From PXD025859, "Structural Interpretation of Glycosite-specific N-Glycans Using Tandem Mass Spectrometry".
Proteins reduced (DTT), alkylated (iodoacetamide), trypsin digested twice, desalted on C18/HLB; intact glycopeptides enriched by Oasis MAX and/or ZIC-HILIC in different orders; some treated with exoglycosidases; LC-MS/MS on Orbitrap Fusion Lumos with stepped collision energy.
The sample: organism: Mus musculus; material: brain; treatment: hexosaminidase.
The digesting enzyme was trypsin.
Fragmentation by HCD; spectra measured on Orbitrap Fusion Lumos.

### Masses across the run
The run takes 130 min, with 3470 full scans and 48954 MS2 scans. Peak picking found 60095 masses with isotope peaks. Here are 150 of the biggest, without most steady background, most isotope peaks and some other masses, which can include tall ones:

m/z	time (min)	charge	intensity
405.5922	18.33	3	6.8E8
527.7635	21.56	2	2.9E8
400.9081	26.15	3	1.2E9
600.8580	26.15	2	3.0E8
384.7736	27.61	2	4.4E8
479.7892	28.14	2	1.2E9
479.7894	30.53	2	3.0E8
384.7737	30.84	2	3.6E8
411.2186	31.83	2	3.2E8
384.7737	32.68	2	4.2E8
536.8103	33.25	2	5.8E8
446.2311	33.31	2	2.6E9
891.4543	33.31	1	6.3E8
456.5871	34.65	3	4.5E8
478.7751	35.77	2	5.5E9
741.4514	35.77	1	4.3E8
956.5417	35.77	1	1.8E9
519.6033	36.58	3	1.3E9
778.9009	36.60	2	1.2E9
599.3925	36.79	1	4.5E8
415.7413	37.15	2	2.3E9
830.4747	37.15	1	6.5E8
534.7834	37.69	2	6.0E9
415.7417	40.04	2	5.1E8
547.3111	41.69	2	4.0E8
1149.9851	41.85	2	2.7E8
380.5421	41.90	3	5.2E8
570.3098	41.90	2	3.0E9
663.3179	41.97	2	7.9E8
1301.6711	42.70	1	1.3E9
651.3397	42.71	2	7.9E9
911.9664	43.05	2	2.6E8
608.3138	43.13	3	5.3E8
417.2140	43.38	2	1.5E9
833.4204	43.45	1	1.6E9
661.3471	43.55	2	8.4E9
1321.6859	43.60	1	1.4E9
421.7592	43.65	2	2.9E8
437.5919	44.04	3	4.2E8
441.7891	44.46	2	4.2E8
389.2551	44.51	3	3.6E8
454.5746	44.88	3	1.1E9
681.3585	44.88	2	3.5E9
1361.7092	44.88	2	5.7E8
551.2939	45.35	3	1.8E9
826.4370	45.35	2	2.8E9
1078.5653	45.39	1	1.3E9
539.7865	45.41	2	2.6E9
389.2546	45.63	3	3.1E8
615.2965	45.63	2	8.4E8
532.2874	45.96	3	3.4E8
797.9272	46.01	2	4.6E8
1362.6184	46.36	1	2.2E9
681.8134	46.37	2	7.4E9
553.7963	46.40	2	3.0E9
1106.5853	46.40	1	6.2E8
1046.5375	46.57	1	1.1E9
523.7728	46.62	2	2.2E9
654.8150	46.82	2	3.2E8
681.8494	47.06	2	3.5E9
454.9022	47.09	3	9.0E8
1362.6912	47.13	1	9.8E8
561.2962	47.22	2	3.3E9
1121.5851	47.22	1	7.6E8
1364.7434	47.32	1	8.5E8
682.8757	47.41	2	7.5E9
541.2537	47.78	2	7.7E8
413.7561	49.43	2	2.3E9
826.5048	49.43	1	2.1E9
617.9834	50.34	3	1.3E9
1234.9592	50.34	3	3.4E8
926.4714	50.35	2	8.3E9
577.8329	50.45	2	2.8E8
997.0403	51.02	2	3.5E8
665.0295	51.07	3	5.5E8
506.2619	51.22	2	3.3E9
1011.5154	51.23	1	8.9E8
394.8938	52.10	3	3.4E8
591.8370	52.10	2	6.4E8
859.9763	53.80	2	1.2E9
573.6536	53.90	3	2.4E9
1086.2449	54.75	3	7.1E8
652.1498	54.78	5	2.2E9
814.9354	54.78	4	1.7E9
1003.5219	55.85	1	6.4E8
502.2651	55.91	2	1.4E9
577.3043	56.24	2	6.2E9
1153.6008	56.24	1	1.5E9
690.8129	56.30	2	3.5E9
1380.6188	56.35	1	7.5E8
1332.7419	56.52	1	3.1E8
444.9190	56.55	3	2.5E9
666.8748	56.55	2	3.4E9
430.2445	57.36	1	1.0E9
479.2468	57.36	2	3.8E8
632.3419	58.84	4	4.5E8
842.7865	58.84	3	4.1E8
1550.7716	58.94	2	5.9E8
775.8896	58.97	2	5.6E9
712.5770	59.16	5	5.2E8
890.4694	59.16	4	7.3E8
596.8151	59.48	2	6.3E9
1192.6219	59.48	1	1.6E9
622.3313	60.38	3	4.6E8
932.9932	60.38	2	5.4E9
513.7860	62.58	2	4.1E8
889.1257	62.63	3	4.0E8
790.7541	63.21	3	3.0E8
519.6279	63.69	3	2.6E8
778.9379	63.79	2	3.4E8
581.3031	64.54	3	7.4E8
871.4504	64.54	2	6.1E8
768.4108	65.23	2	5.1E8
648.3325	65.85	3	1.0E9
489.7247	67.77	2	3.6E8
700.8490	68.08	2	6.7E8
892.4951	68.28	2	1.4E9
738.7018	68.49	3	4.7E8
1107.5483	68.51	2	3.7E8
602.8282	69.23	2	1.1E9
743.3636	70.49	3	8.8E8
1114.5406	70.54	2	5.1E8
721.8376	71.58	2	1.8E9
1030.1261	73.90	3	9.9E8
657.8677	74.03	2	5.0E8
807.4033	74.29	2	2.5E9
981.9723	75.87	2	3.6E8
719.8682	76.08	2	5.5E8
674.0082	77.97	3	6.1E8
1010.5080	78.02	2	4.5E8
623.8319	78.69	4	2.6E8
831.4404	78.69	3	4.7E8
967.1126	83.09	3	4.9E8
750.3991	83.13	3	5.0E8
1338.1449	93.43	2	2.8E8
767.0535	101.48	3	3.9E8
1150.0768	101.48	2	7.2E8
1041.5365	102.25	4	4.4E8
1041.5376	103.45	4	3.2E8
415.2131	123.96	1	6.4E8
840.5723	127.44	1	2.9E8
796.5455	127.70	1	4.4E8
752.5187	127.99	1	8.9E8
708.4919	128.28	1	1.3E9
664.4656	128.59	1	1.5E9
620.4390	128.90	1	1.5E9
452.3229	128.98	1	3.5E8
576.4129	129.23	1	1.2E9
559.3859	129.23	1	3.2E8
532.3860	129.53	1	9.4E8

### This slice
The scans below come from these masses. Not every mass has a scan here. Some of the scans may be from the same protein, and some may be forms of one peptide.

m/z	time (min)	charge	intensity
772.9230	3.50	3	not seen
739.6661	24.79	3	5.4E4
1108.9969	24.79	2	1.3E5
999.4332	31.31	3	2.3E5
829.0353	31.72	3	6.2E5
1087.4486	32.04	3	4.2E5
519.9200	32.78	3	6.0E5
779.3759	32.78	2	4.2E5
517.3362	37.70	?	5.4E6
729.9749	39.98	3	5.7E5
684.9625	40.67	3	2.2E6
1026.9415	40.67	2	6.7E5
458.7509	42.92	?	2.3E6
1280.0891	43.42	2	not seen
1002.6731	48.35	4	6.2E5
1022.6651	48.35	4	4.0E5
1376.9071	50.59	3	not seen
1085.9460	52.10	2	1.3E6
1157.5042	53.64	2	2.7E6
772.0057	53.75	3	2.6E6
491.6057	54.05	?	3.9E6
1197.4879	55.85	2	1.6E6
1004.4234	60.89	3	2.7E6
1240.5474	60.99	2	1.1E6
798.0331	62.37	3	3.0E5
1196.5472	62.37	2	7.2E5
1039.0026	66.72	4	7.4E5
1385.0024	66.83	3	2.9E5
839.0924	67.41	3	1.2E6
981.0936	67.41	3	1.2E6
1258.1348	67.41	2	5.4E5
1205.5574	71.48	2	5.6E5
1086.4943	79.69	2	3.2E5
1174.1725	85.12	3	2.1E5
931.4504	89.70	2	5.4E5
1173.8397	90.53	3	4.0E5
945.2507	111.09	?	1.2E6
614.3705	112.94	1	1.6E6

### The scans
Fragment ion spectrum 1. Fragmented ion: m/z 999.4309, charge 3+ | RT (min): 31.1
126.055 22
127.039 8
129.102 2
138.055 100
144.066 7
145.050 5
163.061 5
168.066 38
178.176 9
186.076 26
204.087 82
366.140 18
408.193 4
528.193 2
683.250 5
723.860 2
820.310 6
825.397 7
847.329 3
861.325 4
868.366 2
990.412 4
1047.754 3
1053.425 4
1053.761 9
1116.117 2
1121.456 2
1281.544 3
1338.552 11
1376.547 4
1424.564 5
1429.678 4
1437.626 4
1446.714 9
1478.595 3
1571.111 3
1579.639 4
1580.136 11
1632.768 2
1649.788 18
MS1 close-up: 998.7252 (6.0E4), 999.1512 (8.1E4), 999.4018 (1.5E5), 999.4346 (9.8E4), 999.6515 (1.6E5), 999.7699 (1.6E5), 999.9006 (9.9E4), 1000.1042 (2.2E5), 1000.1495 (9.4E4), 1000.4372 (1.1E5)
Ions assigned: none
Best hit: none found

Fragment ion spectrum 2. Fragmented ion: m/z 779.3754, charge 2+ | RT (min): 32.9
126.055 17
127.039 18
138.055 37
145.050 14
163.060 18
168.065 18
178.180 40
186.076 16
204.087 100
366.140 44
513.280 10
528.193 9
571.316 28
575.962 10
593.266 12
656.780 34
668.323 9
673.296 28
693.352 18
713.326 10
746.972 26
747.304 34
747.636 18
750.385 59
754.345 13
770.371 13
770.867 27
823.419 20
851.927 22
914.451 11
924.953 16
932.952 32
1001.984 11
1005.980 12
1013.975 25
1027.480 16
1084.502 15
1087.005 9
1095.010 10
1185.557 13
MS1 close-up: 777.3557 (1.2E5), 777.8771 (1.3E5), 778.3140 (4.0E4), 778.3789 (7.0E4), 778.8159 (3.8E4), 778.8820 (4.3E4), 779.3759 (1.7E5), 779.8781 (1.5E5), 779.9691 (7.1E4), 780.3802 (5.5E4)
Ions assigned: 513.280 y5, 673.296 y13 2+, 770.371 prec-H2O 2+, 770.867 prec-NH3 2+, 1027.480 y10, 1084.502 y11, 1185.557 y12
Best hit: VIC[Carbamidomethyl]TGPNDTSPGSPR, 90%
From: Glutamate receptor ionotropic, NMDA 1 (Grin1, P35438)

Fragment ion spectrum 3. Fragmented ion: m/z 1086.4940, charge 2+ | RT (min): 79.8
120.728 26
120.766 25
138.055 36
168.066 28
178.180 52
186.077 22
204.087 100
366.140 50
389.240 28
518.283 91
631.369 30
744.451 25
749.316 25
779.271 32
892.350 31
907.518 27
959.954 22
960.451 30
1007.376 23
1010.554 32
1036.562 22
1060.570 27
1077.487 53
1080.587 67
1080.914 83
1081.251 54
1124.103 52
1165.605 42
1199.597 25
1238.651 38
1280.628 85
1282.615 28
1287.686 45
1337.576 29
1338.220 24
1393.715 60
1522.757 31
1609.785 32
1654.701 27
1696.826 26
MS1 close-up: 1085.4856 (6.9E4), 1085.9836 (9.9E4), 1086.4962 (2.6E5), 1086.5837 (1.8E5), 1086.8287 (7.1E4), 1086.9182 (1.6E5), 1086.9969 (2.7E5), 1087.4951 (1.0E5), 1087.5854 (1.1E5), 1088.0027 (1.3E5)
Ions assigned: 389.240 y3, 518.283 y4, 631.369 y5, 744.451 y6, 779.271 b8, 892.350 b9, 907.518 y7, 1007.376 b10, 1036.562 y8, 1077.487 prec-H2O 2+, 1165.605 y9, 1280.628 y10, 1393.715 y11, 1522.757 y12, 1609.785 y13, 1654.701 b15, 1696.826 y14
Best hit: ASDDSSSELDEEYLIELEK, 99%
From: Tetratricopeptide repeat protein 1 (Ttc1, Q91Z38)

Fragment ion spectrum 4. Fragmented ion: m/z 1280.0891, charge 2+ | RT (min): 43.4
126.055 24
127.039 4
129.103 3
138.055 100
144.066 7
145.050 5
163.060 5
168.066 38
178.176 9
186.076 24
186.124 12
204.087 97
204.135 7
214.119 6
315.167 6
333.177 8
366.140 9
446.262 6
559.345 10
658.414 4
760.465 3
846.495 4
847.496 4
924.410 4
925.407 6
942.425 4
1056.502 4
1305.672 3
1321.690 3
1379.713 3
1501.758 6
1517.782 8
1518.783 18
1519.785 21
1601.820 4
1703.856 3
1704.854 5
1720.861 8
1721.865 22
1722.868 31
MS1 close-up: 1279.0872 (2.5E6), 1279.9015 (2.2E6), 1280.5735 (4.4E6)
Ions assigned: 129.103 y1-H2O, 138.055 ox HexNAc fragment, 144.066 ox HexNAc fragment, 168.066 ox HexNAc-2H2O, 186.076 ox HexNAc-H2O, 186.124 y2-H2O, 204.087 ox HexNAc, 204.135 y2, 315.167 y3-H2O, 333.177 y3, 366.140 ox HexHexNAc, 446.262 y4, 1056.502 b10-NH3, 1518.783 Y0, 1519.785 Y0 isotope, 1721.865 Y1, 1722.868 Y1 isotope
Best hit: HYNATFKPGGLEGK with an N-glycan of about 1038 Da, composition not settled, taking the precursor as the M+2 isotope peak, 90%
From: Nicotinamide N-methyltransferase (NNMT, E1BEK0, Bos taurus)

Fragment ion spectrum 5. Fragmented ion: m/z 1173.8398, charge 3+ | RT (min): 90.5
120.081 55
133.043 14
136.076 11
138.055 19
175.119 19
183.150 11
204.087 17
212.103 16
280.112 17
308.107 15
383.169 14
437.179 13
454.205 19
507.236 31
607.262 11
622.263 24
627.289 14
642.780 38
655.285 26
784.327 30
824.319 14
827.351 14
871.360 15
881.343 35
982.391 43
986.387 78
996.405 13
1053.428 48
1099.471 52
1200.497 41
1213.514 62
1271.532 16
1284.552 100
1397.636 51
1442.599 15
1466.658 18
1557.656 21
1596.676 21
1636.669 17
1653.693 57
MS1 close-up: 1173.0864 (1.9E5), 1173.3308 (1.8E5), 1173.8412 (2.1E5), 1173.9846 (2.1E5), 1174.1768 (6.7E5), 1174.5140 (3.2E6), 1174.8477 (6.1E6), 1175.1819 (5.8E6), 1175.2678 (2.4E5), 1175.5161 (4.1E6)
Ions assigned: 120.081 imm. F, 133.043 imm. C(cam), 136.076 imm. Y, 175.119 y1, 507.236 y4, 622.263 y5, 824.319 y7, 827.351 b15-NH3 2+, 881.343 y8, 982.391 y9, 1053.428 y10, 1200.497 y11, 1271.532 y12, 1653.693 b15-NH3
Best hit: QS[Phospho]FTGHVSDINAVSFFPNGYAFATGSDDATC[Carbamidomethyl]R, 35%; alternatively QSFT[Phospho]GHVSDINAVSFFPNGYAFATGSDDATC[Carbamidomethyl]R, 20%; alternatively QSFTGHVS[Phospho]DINAVSFFPNGYAFATGSDDATC[Carbamidomethyl]R, 15%; alternatively QSFTGHVSDINAVS[Phospho]FFPNGYAFATGSDDATC[Carbamidomethyl]R, 10%; alternatively another sequence or form, 20%
From: Guanine nucleotide-binding protein subunit beta-4 (GNB4, Q9HAV0, Homo sapiens)

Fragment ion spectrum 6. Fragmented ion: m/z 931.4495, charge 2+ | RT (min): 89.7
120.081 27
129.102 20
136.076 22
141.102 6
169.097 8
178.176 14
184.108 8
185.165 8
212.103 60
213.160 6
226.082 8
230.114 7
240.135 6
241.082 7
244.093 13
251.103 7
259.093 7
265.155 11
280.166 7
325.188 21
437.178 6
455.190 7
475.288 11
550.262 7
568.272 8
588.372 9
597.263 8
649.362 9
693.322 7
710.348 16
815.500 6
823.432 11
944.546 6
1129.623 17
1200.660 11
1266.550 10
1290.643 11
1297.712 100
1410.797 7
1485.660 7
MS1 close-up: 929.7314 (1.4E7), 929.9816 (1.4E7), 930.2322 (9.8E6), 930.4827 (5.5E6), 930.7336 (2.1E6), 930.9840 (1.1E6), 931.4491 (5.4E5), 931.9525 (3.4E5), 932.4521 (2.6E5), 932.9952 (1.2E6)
Ions assigned: 120.081 imm. F, 136.076 imm. Y, 265.155 y2, 1266.550 b11
Best hit: SKDVVDYSEENFAIVF, 60%; alternatively another sequence or form, 40%
From: V-type proton ATPase subunit B, brain isoform (Atp6v1b2, P62814), if the peptide is right

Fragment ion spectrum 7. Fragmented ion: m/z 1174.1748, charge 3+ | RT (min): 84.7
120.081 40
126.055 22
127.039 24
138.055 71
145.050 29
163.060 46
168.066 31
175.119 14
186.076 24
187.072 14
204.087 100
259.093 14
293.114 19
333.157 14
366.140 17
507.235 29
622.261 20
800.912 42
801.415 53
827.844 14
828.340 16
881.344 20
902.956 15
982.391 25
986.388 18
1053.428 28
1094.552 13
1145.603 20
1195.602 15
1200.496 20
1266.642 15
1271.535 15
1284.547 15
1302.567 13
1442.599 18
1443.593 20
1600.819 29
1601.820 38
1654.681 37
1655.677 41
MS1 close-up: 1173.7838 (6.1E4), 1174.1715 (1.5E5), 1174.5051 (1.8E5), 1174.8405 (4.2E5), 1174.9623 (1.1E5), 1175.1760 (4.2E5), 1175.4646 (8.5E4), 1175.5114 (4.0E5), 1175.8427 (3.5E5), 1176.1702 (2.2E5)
Ions assigned: 120.081 imm. F, 175.119 y1, 507.235 y4, 622.261 y5, 881.344 y8, 982.391 y9, 1053.428 y10, 1200.496 y11, 1271.535 y12
Best hit: QSFTGHVSDINAVSFFPNGY[Phospho]AFATGSDDATC[Carbamidomethyl]R as its M+1 isotope, 25%; alternatively QS[Phospho]FTGHVSDINAVSFFPNGYAFATGSDDATC[Carbamidomethyl]R as its M+1 isotope, 20%; alternatively QSFT[Phospho]GHVSDINAVSFFPNGYAFATGSDDATC[Carbamidomethyl]R as its M+1 isotope, 10%; alternatively QSFTGHVS[Phospho]DINAVSFFPNGYAFATGSDDATC[Carbamidomethyl]R as its M+1 isotope, 10%; alternatively another sequence or form, 35%
From: Guanine nucleotide-binding protein subunit beta-4 (GNB4, Q9HAV0, Homo sapiens), if the peptide is right

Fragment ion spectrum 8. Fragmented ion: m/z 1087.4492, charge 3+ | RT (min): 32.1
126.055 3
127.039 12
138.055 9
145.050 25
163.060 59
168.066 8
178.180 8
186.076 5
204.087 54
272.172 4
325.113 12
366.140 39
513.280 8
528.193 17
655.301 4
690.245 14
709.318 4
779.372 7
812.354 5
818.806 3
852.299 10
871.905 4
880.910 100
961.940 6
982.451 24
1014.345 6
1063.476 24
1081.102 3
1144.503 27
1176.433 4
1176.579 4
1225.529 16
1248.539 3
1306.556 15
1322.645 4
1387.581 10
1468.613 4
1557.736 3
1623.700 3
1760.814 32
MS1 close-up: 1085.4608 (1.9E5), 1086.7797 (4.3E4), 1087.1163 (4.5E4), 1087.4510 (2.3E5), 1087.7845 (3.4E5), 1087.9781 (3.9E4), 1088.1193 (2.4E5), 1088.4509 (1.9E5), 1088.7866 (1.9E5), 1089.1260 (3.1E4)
Ions assigned: none
Best hit: no reliable match

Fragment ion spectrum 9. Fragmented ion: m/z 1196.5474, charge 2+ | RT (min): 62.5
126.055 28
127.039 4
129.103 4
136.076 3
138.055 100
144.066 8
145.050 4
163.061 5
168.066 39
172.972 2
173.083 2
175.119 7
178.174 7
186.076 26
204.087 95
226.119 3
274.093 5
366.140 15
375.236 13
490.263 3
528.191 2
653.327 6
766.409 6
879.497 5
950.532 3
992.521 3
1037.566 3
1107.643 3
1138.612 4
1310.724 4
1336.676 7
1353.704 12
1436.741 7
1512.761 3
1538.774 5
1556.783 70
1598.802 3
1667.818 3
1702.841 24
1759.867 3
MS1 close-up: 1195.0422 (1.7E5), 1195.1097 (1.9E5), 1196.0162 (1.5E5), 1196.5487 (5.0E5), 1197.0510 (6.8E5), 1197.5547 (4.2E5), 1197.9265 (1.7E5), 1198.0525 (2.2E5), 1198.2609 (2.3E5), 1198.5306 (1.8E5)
Ions assigned: 136.076 imm. Y, 138.055 ox HexNAc fragment, 144.066 ox HexNAc fragment, 168.066 ox HexNAc-2H2O, 175.119 y1, 186.076 ox HexNAc-H2O, 204.087 ox HexNAc, 366.140 ox HexHexNAc, 375.236 y3, 490.263 y4, 528.191 ox Hex2HexNAc, 653.327 y5, 766.409 y6, 879.497 y7, 950.532 y8, 1037.566 y9, 1138.612 y10, 1353.704 Y0, 1556.783 Y1, 1702.841 Y1+Fuc, 1759.867 Y2
Best hit: TNTSALLYDSLR carrying about 1038 Da of N-glycan of unsettled composition, 90%
From: Seizure 6-like protein (Sez6l, Q6P1D5)

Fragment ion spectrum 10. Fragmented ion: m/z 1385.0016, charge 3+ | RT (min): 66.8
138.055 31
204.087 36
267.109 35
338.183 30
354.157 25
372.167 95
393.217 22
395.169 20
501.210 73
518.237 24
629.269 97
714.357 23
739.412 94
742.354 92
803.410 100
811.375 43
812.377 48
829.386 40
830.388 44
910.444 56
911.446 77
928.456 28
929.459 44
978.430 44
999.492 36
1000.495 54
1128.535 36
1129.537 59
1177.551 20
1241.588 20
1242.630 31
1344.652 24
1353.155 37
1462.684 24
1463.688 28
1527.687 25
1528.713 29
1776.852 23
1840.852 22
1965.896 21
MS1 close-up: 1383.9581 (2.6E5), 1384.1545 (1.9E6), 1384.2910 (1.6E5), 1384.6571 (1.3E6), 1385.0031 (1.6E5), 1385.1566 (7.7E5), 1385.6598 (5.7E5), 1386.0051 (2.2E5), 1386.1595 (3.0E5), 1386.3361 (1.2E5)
Ions assigned: 338.183 y2, 911.446 b8-H2O, 929.459 b8, 978.430 y8, 1462.684 y27 2+
Best hit: VKEENSEISVNAGGIPEQIQSLSVHDSQAQPNANEDYR, 60%; alternatively another sequence or form, 40%
From: STE20/SPS1-related proline-alanine-rich protein kinase (Stk39, Q9Z1W9), if the peptide is right
Probable second peptide in the scan: AYHEQLSVAEITNAC[Carbamidomethyl]FEPANQM[Oxidation]VK [z=2] - 372.167 b3, 393.217 y3, 501.210 b4, 629.269 b5, 742.354 b6, 803.410 y7, 829.386 b7, 928.456 b8, 999.492 b9, 1128.535 b10

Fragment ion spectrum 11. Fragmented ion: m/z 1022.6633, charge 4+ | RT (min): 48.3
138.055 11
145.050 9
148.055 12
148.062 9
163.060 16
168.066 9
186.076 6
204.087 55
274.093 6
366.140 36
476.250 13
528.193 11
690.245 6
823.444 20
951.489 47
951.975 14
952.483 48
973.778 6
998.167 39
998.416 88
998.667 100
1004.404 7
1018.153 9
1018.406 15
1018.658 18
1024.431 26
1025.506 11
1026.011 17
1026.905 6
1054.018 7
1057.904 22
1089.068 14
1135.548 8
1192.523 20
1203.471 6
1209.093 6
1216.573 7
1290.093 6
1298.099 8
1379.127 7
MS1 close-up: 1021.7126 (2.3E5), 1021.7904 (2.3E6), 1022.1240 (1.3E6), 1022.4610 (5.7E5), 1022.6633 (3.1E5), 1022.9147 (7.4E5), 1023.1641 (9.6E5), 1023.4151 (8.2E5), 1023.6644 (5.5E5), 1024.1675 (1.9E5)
Ions assigned: 476.250 y10 2+, 823.444 y9, 951.489 y10, 998.167 prec-H3PO4 4+, 998.416 prec-H3PO4 4+ isotope, 998.667 prec-H3PO4 4+ 2nd isotope, 1018.153 prec-H2O 4+, 1018.406 prec-NH3 4+, 1018.658 prec-NH3 4+ isotope, 1089.068 b27 3+, 1203.471 y31 3+
Best hit: AAEAHPQDDHVEEEC[Carbamidomethyl]FHDC[Carbamidomethyl]SAS[Phospho]FEEEQPGAHVAGSK, 15%; alternatively AAEAHPQDDHVEEEC[Carbamidomethyl]FHDC[Carbamidomethyl]S[Phospho]ASFEEEQPGAHVAGSK, 15%; alternatively another sequence or form, 70%
From: Tetratricopeptide repeat protein 1 (Ttc1, Q91Z38), if the peptide is right

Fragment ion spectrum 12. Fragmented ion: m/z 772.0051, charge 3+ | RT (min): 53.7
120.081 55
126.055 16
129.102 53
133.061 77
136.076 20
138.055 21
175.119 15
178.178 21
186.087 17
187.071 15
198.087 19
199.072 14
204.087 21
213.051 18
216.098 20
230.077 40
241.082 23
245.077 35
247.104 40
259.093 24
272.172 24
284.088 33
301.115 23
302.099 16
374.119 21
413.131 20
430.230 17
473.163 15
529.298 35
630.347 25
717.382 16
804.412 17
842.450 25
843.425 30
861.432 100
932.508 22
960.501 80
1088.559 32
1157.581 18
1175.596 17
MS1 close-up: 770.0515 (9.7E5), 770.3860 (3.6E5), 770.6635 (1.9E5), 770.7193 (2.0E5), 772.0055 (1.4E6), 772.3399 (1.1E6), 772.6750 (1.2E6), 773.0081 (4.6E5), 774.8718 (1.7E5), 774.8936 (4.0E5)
Ions assigned: 120.081 imm. F, 133.061 y1, 186.087 internal AN, 187.071 internal EG, 198.087 internal QS-H2O, 216.098 internal QS, 230.077 y2-NH3, 241.082 internal EE-H2O, 245.077 internal DE, 247.104 y2, 259.093 internal EE, 284.088 internal EGD-H2O, 301.115 y3-NH3, 302.099 internal EGD, 374.119 internal DEE, 430.230 b4, 473.163 y5-NH3, 529.298 b5, 630.347 b6, 717.382 b7, 804.412 b8, 843.425 b9-H2O, 861.432 b9, 932.508 a10, 960.501 b10, 1088.559 b11, 1157.581 b12-H2O, 1175.596 b12
Best hit: KVSDVTSSGVQSFDEEEGDANN, 99%
From: Protein FAM131B (Fam131b, Q3TY60)

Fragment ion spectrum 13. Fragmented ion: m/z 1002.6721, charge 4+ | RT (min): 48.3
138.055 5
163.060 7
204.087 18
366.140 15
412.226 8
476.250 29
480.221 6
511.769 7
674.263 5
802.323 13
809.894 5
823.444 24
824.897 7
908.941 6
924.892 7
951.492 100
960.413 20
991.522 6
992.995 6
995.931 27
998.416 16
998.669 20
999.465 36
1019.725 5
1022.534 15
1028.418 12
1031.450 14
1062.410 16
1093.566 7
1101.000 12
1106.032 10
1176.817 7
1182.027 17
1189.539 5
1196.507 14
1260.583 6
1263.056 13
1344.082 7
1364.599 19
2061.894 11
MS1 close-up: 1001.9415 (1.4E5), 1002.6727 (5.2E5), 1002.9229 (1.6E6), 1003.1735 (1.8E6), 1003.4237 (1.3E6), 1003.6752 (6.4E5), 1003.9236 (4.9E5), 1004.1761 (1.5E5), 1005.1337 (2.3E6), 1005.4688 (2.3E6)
Ions assigned: 412.226 y9 2+, 476.250 y10 2+, 480.221 b5, 823.444 y9, 998.416 prec-NH3 4+, 998.669 prec-NH3 4+ isotope, 1019.725 b26 3+, 1062.410 b27 3+, 1176.817 y31 3+
Best hit: AAEAHPQDDHVEEEC[Carbamidomethyl]FHDC[Carbamidomethyl]SASFEEEQPGAHVAGSK, 60%; alternatively another sequence or form, 40%
From: Tetratricopeptide repeat protein 1 (Ttc1, Q91Z38), if the peptide is right

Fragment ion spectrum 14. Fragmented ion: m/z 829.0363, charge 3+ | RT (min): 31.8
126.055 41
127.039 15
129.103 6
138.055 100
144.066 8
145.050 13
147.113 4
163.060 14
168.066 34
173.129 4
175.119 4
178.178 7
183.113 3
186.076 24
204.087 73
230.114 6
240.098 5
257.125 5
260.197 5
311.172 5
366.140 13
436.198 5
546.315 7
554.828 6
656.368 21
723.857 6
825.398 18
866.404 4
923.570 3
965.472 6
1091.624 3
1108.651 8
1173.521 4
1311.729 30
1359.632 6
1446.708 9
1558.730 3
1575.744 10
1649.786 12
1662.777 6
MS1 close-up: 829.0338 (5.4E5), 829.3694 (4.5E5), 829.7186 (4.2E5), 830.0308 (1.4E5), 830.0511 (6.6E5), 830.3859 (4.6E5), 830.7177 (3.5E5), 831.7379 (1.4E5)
Ions assigned: none
Best hit: no confident match

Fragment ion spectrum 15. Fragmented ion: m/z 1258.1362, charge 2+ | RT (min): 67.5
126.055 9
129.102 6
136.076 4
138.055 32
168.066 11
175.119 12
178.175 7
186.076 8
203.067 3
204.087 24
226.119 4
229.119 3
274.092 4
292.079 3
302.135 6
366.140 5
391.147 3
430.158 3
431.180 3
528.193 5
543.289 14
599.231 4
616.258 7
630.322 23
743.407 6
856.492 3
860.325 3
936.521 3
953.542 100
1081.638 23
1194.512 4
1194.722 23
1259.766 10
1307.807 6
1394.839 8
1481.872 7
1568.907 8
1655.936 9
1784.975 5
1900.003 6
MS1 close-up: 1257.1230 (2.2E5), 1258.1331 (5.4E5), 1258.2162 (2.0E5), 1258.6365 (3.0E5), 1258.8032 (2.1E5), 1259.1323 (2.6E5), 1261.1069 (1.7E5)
Ions assigned: 175.119 y1, 203.067 b2, 229.119 internal VE, 302.135 b3, 391.147 internal ESSS, 430.158 internal ENAD, 431.180 b4, 528.193 b5-NH3, 543.289 y5, 599.231 b6-NH3, 616.258 b6, 630.322 y6, 743.407 y7, 856.492 y8, 860.325 b8, 936.521 y9-NH3, 953.542 y9, 1081.638 y10, 1194.722 y11, 1307.807 y12, 1394.839 y13, 1481.872 y14, 1568.907 y15, 1655.936 y16, 1784.975 y17, 1900.003 y18
Best hit: SDVENADESSSSILKPLISPAAER, 99%
From: Electrogenic sodium bicarbonate cotransporter 1 (Slc4a4, O88343)

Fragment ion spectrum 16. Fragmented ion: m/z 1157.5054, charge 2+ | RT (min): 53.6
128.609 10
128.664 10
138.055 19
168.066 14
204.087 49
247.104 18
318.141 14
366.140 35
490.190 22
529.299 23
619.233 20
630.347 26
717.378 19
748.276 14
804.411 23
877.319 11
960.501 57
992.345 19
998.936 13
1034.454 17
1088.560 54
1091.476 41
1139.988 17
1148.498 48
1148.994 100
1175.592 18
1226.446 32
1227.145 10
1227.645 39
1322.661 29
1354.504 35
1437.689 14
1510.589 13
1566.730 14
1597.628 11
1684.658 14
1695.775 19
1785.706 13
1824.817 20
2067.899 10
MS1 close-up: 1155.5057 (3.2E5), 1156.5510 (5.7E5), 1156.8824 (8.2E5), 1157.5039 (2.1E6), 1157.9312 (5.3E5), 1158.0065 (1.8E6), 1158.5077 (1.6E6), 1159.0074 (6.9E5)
Same neutral mass as scan 12, at another charge and at about the same time. The peaks in common include that scan's b5, b6, b7, b8, b10, b11, b12 and y2.
Ions assigned: 247.104 y2, 318.141 y3, 490.190 y5, 529.299 b5, 619.233 y6, 630.347 b6, 717.378 b7, 748.276 y7, 804.411 b8, 877.319 y8, 960.501 b10, 992.345 y9, 998.936 b19 2+, 1034.454 b20 2+, 1088.560 b11, 1091.476 b21 2+, 1148.498 prec-H2O 2+, 1148.994 prec-NH3 2+, 1175.592 b12, 1226.446 y11, 1322.661 b13, 1354.504 y12, 1437.689 b14, 1510.589 y14, 1566.730 b15, 1597.628 y15, 1684.658 y16, 1695.775 b16, 1785.706 y17, 1824.817 b17, 2067.899 b20
Best hit: KVSDVTSSGVQSFDEEEGDANN, 99%
From: Protein FAM131B (Fam131b, Q3TY60)

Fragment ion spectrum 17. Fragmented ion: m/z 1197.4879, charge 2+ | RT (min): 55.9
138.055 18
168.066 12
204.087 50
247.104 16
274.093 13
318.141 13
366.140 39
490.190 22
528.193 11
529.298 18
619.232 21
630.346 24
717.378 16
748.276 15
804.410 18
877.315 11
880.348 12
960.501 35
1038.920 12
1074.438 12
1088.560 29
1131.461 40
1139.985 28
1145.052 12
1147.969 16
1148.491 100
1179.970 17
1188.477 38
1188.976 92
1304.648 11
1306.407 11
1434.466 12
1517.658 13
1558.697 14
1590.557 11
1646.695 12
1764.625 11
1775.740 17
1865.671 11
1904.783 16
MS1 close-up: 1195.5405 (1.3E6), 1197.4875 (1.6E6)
Against scan 16, this peptide measures about 79.97 Da heavier. Recurring here: that scan's b10, b11, y2, y3, y5, y6, y7 and y8. Moved by the same mass, divided by the ion's charge: that scan's b14 to 1517.658, b15 to 1646.695, b16 to 1775.740, b17 to 1904.783, b19 2+ to 1038.920.
Ions assigned: 247.104 y2, 318.141 y3, 490.190 y5, 529.298 b5, 619.232 y6, 630.346 b6, 717.378 b7, 748.276 y7, 804.410 b8, 877.315 y8, 960.501 b10, 1038.920 b19 2+, 1074.438 b20 2+, 1088.560 b11, 1131.461 b21 2+, 1148.491 prec-H3PO4 2+, 1188.477 prec-H2O 2+, 1188.976 prec-NH3 2+, 1304.648 b13-H3PO4, 1306.407 y11, 1434.466 y12, 1517.658 b14, 1590.557 y14, 1646.695 b15, 1764.625 y16, 1775.740 b16, 1865.671 y17, 1904.783 b17
Best hit: KVSDVTSSGVQS[Phospho]FDEEEGDANN, 98%
From: Protein FAM131B (Fam131b, Q3TY60)

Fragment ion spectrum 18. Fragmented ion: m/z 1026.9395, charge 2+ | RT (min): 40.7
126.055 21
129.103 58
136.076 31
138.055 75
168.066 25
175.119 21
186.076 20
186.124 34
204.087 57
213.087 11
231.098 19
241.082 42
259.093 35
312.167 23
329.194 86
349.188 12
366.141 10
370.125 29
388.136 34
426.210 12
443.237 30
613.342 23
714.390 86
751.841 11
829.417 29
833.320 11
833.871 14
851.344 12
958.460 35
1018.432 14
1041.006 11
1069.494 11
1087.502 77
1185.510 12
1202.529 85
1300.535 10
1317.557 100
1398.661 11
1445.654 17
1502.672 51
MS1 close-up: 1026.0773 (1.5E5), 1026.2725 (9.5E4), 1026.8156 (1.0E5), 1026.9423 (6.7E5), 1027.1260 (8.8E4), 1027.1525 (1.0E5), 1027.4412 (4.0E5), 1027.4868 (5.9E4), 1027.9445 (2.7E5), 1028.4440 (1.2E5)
Ions assigned: 136.076 imm. Y, 175.119 y1, 186.124 internal GK, 231.098 a2, 241.082 b2-H2O, 259.093 b2, 312.167 y3-NH3, 329.194 y3, 349.188 internal YGK, 370.125 b3-H2O, 388.136 b3, 426.210 y4-NH3, 443.237 y4, 613.342 y6, 714.390 y7, 751.841 y14 2+, 829.417 y8, 851.344 b7, 958.460 y9, 1018.432 prec-NH3 2+, 1069.494 y10-H2O, 1087.502 y10, 1185.510 y11-NH3, 1202.529 y11, 1300.535 y12-NH3, 1317.557 y12, 1445.654 y13, 1502.672 y14
Best hit: EEEYGKDN[Deamidated]EEDTGLNPGR, 99%
From: Receptor-type tyrosine-protein phosphatase zeta (Ptprz1, B9EKR1)

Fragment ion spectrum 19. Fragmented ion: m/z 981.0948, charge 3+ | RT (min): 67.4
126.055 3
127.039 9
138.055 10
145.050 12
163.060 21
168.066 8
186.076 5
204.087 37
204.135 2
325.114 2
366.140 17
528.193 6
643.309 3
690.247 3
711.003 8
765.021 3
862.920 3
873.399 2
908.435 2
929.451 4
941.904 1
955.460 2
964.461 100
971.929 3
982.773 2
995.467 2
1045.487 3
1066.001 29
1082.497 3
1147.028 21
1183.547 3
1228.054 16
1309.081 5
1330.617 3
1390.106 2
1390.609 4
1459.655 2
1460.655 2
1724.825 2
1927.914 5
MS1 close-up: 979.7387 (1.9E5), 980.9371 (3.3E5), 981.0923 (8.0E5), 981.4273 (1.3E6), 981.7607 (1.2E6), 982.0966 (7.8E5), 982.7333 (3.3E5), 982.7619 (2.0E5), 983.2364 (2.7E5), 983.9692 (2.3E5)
Ions assigned: none
Best hit: no reliable match

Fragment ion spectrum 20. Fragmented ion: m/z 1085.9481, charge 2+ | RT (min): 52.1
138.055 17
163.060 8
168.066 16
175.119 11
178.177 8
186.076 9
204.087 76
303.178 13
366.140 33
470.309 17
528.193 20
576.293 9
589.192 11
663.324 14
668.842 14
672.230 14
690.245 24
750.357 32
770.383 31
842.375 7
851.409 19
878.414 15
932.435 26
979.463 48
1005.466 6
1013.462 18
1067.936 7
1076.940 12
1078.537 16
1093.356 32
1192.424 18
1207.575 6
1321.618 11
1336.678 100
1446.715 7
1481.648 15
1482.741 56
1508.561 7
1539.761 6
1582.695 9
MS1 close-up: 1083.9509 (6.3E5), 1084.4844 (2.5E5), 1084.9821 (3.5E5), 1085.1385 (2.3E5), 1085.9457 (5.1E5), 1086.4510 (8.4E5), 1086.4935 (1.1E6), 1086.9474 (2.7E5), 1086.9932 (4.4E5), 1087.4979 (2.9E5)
Ions assigned: 175.119 y1, 303.178 y2, 576.293 y4, 589.192 b5, 663.324 y5, 672.230 b6-H2O, 690.245 b6, 750.357 y6, 842.375 y14 2+, 878.414 y7, 979.463 y8, 1076.940 prec-H2O 2+, 1078.537 y9, 1093.356 b9, 1192.424 b10, 1207.575 y10, 1321.618 y11, 1481.648 y12, 1508.561 b13, 1582.695 y13
Best hit: C[Carbamidomethyl]ESQ[Ammonia-loss]TTC[Carbamidomethyl]NEVTQSSC[Carbamidomethyl]IQR, 70%; alternatively another sequence or form, 30%
From: Isoform 6 of Ankyrin-2 (Ank2, Q8C8R3-6), if the peptide is right

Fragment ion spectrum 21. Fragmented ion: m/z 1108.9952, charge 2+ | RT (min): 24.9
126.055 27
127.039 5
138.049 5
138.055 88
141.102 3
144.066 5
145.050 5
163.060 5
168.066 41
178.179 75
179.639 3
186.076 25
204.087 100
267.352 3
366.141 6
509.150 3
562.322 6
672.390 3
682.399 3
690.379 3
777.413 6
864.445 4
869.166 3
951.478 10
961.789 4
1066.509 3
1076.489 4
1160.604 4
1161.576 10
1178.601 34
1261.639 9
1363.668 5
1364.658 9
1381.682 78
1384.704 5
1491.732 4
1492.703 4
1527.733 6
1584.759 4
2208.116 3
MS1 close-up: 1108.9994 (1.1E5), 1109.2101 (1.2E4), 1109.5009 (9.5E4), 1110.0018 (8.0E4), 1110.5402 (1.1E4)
Ions assigned: 138.055 ox HexNAc fragment, 144.066 ox HexNAc fragment, 168.066 ox HexNAc-2H2O, 186.076 ox HexNAc-H2O, 204.087 ox HexNAc, 366.141 ox HexHexNAc, 562.322 y5, 690.379 y6, 777.413 y7, 864.445 y8, 951.478 y9, 1178.601 Y0, 1381.682 Y1, 1527.733 Y1+Fuc, 1584.759 Y2
Best hit: LN[Glycan:HexNAc2Hex3Fuc1]SSSQTNSLK, 90%
From: Neuronal pentraxin-1 (Nptx1, Q62443)

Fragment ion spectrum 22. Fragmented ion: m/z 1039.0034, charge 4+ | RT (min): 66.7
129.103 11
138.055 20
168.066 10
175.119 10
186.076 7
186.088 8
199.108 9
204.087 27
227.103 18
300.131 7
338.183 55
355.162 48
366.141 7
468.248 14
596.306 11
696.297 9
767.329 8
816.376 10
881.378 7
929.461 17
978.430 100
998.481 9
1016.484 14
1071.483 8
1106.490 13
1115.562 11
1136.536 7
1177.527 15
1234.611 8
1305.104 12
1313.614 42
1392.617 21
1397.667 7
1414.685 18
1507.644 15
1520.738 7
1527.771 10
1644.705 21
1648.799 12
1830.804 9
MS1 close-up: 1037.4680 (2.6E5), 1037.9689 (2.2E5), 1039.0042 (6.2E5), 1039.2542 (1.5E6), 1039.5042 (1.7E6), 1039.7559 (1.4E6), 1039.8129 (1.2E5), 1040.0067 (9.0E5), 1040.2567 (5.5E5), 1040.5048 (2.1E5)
Ions assigned: 175.119 y1, 186.088 internal NA, 199.108 internal PE-CO, 227.103 internal PE, 300.131 internal NAN, 338.183 y2, 355.162 internal PEQ, 468.248 b4-H2O, 596.306 internal PEQIQ, 696.297 y5, 767.329 y6, 816.376 b7, 881.378 y7, 929.461 b8, 978.430 y8, 998.481 b9-H2O, 1016.484 b9, 1071.483 y19-NH3 2+, 1106.490 y9, 1115.562 b10, 1136.536 y20 2+, 1177.527 y10, 1305.104 y23-NH3 2+, 1313.614 y23 2+, 1392.617 y12, 1397.667 b14-NH3, 1414.685 b14, 1507.644 y13, 1527.771 b15, 1644.705 y14, 1830.804 y16
Best hit: VKEENSEISVNAGGIPEQIQSLSVHDSQAQPNANEDYR, 99%
From: STE20/SPS1-related proline-alanine-rich protein kinase (Stk39, Q9Z1W9)

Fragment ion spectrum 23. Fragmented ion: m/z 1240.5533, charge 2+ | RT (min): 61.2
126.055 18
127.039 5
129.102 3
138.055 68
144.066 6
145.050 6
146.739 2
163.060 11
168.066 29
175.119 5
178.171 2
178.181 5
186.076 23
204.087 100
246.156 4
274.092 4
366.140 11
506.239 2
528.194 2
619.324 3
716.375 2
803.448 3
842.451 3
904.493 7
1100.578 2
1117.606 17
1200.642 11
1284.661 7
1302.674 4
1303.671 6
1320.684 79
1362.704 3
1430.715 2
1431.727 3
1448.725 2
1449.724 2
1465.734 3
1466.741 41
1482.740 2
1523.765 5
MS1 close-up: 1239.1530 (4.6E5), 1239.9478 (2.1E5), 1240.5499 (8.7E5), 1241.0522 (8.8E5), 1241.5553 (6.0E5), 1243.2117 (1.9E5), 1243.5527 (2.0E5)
Ions assigned: 138.055 ox HexNAc fragment, 144.066 ox HexNAc fragment, 168.066 ox HexNAc-2H2O, 175.119 y1, 186.076 ox HexNAc-H2O, 204.087 ox HexNAc, 246.156 y2, 366.140 ox HexHexNAc, 506.239 y4, 528.194 ox Hex2HexNAc, 619.324 y5, 803.448 y7, 904.493 y8, 1117.606 Y0, 1320.684 Y1, 1466.741 Y1+Fuc, 1523.765 Y2
Best hit: N[Glycan:HexNAc2Hex5Fuc1]VTALLMEAR, 90%
From: Glutamate receptor ionotropic, NMDA 1 (Grin1, P35438)

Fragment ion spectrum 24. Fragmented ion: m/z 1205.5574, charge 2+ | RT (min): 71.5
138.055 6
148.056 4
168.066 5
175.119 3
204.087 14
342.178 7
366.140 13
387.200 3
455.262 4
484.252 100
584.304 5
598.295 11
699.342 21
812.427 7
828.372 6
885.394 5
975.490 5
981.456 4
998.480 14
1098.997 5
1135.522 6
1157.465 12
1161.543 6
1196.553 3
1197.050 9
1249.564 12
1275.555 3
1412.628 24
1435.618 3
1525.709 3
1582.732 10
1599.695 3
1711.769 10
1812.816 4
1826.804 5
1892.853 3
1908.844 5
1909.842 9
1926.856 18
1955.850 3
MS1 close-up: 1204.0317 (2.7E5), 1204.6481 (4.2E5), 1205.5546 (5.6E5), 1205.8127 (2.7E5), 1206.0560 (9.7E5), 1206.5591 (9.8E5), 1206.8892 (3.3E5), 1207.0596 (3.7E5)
Ions assigned: 175.119 y1, 342.178 b3, 387.200 y3, 455.262 b4, 484.252 y4, 584.304 b5, 598.295 y5, 812.427 y7, 828.372 b7, 885.394 b8, 975.490 y8, 981.456 b9-NH3, 998.480 b9, 1098.997 y18 2+, 1135.522 y9, 1161.543 b10, 1196.553 prec-H2O 2+, 1197.050 prec-NH3 2+, 1249.564 y10, 1412.628 y11, 1435.618 b12, 1525.709 y12, 1582.732 y13, 1711.769 b14, 1812.816 b15, 1826.804 y15, 1908.844 b16-H2O, 1909.842 b16-NH3, 1926.856 b16, 1955.850 y16
Best hit: NVQLEDEGIYNC[Carbamidomethyl]YITNPPDR, 99%
From: Sodium channel regulatory subunit beta-2 (Scn2b, Q56A07)

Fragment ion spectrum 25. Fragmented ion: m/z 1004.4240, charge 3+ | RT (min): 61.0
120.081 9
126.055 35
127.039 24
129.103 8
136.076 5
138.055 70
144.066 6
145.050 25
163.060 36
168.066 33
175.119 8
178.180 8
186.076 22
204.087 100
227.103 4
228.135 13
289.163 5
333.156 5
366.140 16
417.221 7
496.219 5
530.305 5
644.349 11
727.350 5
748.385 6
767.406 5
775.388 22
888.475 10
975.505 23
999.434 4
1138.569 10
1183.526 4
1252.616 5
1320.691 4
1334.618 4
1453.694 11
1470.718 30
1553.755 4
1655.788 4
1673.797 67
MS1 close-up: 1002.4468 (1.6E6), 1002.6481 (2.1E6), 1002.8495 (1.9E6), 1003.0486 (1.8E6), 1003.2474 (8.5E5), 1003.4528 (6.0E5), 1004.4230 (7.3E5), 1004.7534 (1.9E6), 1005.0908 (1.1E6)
Ions assigned: 120.081 imm. F, 136.076 imm. Y, 138.055 ox HexNAc fragment, 144.066 ox HexNAc fragment, 168.066 ox HexNAc-2H2O, 175.119 y1, 186.076 ox HexNAc-H2O, 204.087 ox HexNAc, 228.135 internal NL, 289.163 y2, 333.156 b3, 366.140 ox HexHexNAc, 417.221 y3, 496.219 b4, 530.305 y4, 644.349 y5, 775.388 y6, 888.475 y7, 975.505 y8, 1138.569 y9, 1252.616 y10, 1470.718 Y0, 1673.797 Y1
Best hit: FAN[Glycan:HexNAc2Hex7]YSIMNLQNR, 90%
From: Glutamate receptor ionotropic, NMDA 1 (Grin1, P35438)

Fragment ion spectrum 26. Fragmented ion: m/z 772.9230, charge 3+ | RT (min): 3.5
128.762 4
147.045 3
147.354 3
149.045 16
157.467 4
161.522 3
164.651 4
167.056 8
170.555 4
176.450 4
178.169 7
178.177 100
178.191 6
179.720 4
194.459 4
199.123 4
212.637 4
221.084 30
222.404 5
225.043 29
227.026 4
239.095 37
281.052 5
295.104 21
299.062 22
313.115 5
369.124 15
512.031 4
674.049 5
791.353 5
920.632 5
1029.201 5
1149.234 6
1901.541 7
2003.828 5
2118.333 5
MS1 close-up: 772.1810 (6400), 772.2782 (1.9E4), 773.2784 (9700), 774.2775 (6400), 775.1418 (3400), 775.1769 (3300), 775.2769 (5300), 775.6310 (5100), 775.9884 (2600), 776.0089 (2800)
Ions assigned: none
Best hit: no confident match

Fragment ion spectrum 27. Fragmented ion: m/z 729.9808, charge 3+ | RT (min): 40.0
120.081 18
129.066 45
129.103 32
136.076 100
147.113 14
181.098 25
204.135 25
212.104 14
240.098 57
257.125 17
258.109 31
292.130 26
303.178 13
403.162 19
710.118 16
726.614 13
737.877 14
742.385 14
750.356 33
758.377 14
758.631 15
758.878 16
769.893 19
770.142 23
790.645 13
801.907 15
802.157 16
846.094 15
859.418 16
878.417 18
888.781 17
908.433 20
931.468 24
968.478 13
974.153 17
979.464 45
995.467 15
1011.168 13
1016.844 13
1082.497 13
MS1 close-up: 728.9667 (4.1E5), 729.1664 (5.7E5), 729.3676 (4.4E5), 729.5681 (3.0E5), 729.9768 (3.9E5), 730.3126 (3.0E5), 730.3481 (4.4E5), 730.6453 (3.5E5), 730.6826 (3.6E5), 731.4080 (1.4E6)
Ions assigned: 303.178 y2, 750.356 y6, 878.417 y7, 979.464 y8
Best hit: C[Carbamidomethyl]ESQTTC[Carbamidomethyl]NEVTQSSC[Carbamidomethyl]IQR, 60%; alternatively another sequence or form, 40%
From: Isoform 6 of Ankyrin-2 (Ank2, Q8C8R3-6), if the peptide is right

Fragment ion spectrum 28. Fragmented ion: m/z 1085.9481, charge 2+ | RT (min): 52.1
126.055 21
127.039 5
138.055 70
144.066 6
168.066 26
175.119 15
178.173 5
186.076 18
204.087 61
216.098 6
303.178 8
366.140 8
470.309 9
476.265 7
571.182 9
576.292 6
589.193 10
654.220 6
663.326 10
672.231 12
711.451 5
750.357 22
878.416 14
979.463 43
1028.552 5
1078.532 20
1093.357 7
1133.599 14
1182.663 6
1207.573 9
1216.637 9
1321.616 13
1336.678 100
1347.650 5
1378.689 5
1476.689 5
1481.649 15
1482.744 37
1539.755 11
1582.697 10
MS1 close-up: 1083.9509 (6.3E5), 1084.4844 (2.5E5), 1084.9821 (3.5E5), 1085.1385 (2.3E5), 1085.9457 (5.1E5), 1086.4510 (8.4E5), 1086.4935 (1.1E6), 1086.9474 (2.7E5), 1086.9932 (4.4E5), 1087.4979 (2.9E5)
Ions assigned: 175.119 y1, 303.178 y2, 571.182 b5-H2O, 576.292 y4, 589.193 b5, 663.326 y5, 672.231 b6-H2O, 750.357 y6, 878.416 y7, 979.463 y8, 1078.532 y9, 1093.357 b9, 1207.573 y10, 1321.616 y11, 1481.649 y12, 1582.697 y13
Best hit: C[Pyro-carbamidomethyl]ESQTTC[Carbamidomethyl]NEVTQSSC[Carbamidomethyl]IQR, 70%; alternatively another sequence or form, 30%
From: Isoform 6 of Ankyrin-2 (Ank2, Q8C8R3-6), if the peptide is right

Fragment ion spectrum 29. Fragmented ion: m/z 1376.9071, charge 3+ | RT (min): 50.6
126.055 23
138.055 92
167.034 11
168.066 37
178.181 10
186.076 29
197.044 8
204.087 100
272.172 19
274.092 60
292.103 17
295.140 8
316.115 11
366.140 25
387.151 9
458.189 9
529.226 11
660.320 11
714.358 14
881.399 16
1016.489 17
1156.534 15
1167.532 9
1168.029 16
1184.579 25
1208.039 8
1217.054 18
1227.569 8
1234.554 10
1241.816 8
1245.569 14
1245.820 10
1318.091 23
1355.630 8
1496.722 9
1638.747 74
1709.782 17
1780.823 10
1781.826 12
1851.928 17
Ions assigned: none
Best hit: unassigned

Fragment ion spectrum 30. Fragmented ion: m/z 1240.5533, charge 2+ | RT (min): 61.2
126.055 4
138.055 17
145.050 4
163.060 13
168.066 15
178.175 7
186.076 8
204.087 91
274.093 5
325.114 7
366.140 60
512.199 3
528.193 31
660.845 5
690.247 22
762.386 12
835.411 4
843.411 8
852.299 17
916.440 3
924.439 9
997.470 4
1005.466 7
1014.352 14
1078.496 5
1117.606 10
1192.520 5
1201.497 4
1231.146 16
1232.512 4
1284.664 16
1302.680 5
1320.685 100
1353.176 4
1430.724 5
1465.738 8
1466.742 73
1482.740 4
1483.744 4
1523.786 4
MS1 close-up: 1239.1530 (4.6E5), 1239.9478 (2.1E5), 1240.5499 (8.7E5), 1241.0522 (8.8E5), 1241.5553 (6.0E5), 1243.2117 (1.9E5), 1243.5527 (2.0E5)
Ions assigned: none
Best hit: none found

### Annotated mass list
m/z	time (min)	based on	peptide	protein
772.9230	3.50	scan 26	unassigned	-
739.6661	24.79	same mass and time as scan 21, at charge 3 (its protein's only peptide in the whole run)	LN[Glycan:HexNAc2Hex3Fuc1]SSSQTNSLK	Nptx1 (rests on one peptide)
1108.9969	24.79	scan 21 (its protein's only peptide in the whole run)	LN[Glycan:HexNAc2Hex3Fuc1]SSSQTNSLK	Nptx1 (rests on one peptide)
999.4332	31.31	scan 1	unassigned	-
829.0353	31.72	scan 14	unassigned	-
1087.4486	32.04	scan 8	unassigned	-
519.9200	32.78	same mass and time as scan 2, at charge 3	VIC[Carbamidomethyl]TGPNDTSPGSPR	Grin1
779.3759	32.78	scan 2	VIC[Carbamidomethyl]TGPNDTSPGSPR	Grin1
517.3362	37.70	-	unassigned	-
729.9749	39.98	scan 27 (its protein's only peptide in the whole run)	C[Carbamidomethyl]ESQTTC[Carbamidomethyl]NEVTQSSC[Carbamidomethyl]IQR (uncertain)	Ank2, if the peptide is right (rests on one peptide)
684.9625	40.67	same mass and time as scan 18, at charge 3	EEEYGKDN[Deamidated]EEDTGLNPGR	Ptprz1
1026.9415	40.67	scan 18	EEEYGKDN[Deamidated]EEDTGLNPGR	Ptprz1
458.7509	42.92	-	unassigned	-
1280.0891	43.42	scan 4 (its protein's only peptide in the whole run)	HYNATFKPGGLEGK plus an N-glycan near 1038 Da; its composition is open, taking the precursor as the M+2 isotope peak	NNMT (rests on one peptide)
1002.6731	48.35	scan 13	AAEAHPQDDHVEEEC[Carbamidomethyl]FHDC[Carbamidomethyl]SASFEEEQPGAHVAGSK (uncertain)	Ttc1, if the peptide is right
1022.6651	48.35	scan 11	AAEAHPQDDHVEEEC[Carbamidomethyl]FHDC[Carbamidomethyl]SAS[Phospho]FEEEQPGAHVAGSK (only a guess)	Ttc1, if the peptide is right
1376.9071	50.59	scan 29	unassigned	-
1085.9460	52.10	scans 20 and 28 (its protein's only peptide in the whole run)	C[Carbamidomethyl]ESQ[Ammonia-loss]TTC[Carbamidomethyl]NEVTQSSC[Carbamidomethyl]IQR (uncertain)	Ank2, if the peptide is right (rests on one peptide)
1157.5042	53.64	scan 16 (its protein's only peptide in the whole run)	KVSDVTSSGVQSFDEEEGDANN	Fam131b (rests on one peptide)
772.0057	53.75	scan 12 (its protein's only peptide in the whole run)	KVSDVTSSGVQSFDEEEGDANN	Fam131b (rests on one peptide)
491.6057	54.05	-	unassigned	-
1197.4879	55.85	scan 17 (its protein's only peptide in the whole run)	KVSDVTSSGVQS[Phospho]FDEEEGDANN	Fam131b (rests on one peptide)
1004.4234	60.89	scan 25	FAN[Glycan:HexNAc2Hex7]YSIMNLQNR	Grin1
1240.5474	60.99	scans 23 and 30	N[Glycan:HexNAc2Hex5Fuc1]VTALLMEAR	Grin1
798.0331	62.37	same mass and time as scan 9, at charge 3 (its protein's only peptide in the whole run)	TNTSALLYDSLR plus an N-glycan near 1038 Da; its composition is open	Sez6l (rests on one peptide)
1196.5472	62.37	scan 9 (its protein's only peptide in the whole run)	TNTSALLYDSLR with an N-glycan of about 1038 Da, composition not settled	Sez6l (rests on one peptide)
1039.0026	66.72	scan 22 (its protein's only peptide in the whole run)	VKEENSEISVNAGGIPEQIQSLSVHDSQAQPNANEDYR	Stk39 (rests on one peptide)
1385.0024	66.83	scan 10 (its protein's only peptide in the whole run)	VKEENSEISVNAGGIPEQIQSLSVHDSQAQPNANEDYR (uncertain)	Stk39, if the peptide is right (rests on one peptide)
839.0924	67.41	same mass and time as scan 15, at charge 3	SDVENADESSSSILKPLISPAAER	Slc4a4
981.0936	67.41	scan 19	unassigned	-
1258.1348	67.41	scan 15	SDVENADESSSSILKPLISPAAER	Slc4a4
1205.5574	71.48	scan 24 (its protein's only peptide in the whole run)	NVQLEDEGIYNC[Carbamidomethyl]YITNPPDR	Scn2b (rests on one peptide)
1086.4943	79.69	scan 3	ASDDSSSELDEEYLIELEK	Ttc1
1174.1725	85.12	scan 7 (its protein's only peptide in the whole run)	QSFTGHVSDINAVSFFPNGY[Phospho]AFATGSDDATC[Carbamidomethyl]R as its M+1 isotope (only a guess)	GNB4, if the peptide is right (rests on one peptide)
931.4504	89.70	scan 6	SKDVVDYSEENFAIVF (uncertain)	Atp6v1b2, if the peptide is right
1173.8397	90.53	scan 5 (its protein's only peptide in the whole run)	QS[Phospho]FTGHVSDINAVSFFPNGYAFATGSDDATC[Carbamidomethyl]R (site uncertain)	GNB4 (rests on one peptide)
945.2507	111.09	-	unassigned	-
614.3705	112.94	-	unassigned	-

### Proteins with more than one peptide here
- Scans 2, 23 and 25: 3 peptides of Glutamate receptor ionotropic, NMDA 1 (Grin1, P35438). These scans cover residues 203-212, 348-359 and 434-448 of its 938 residues.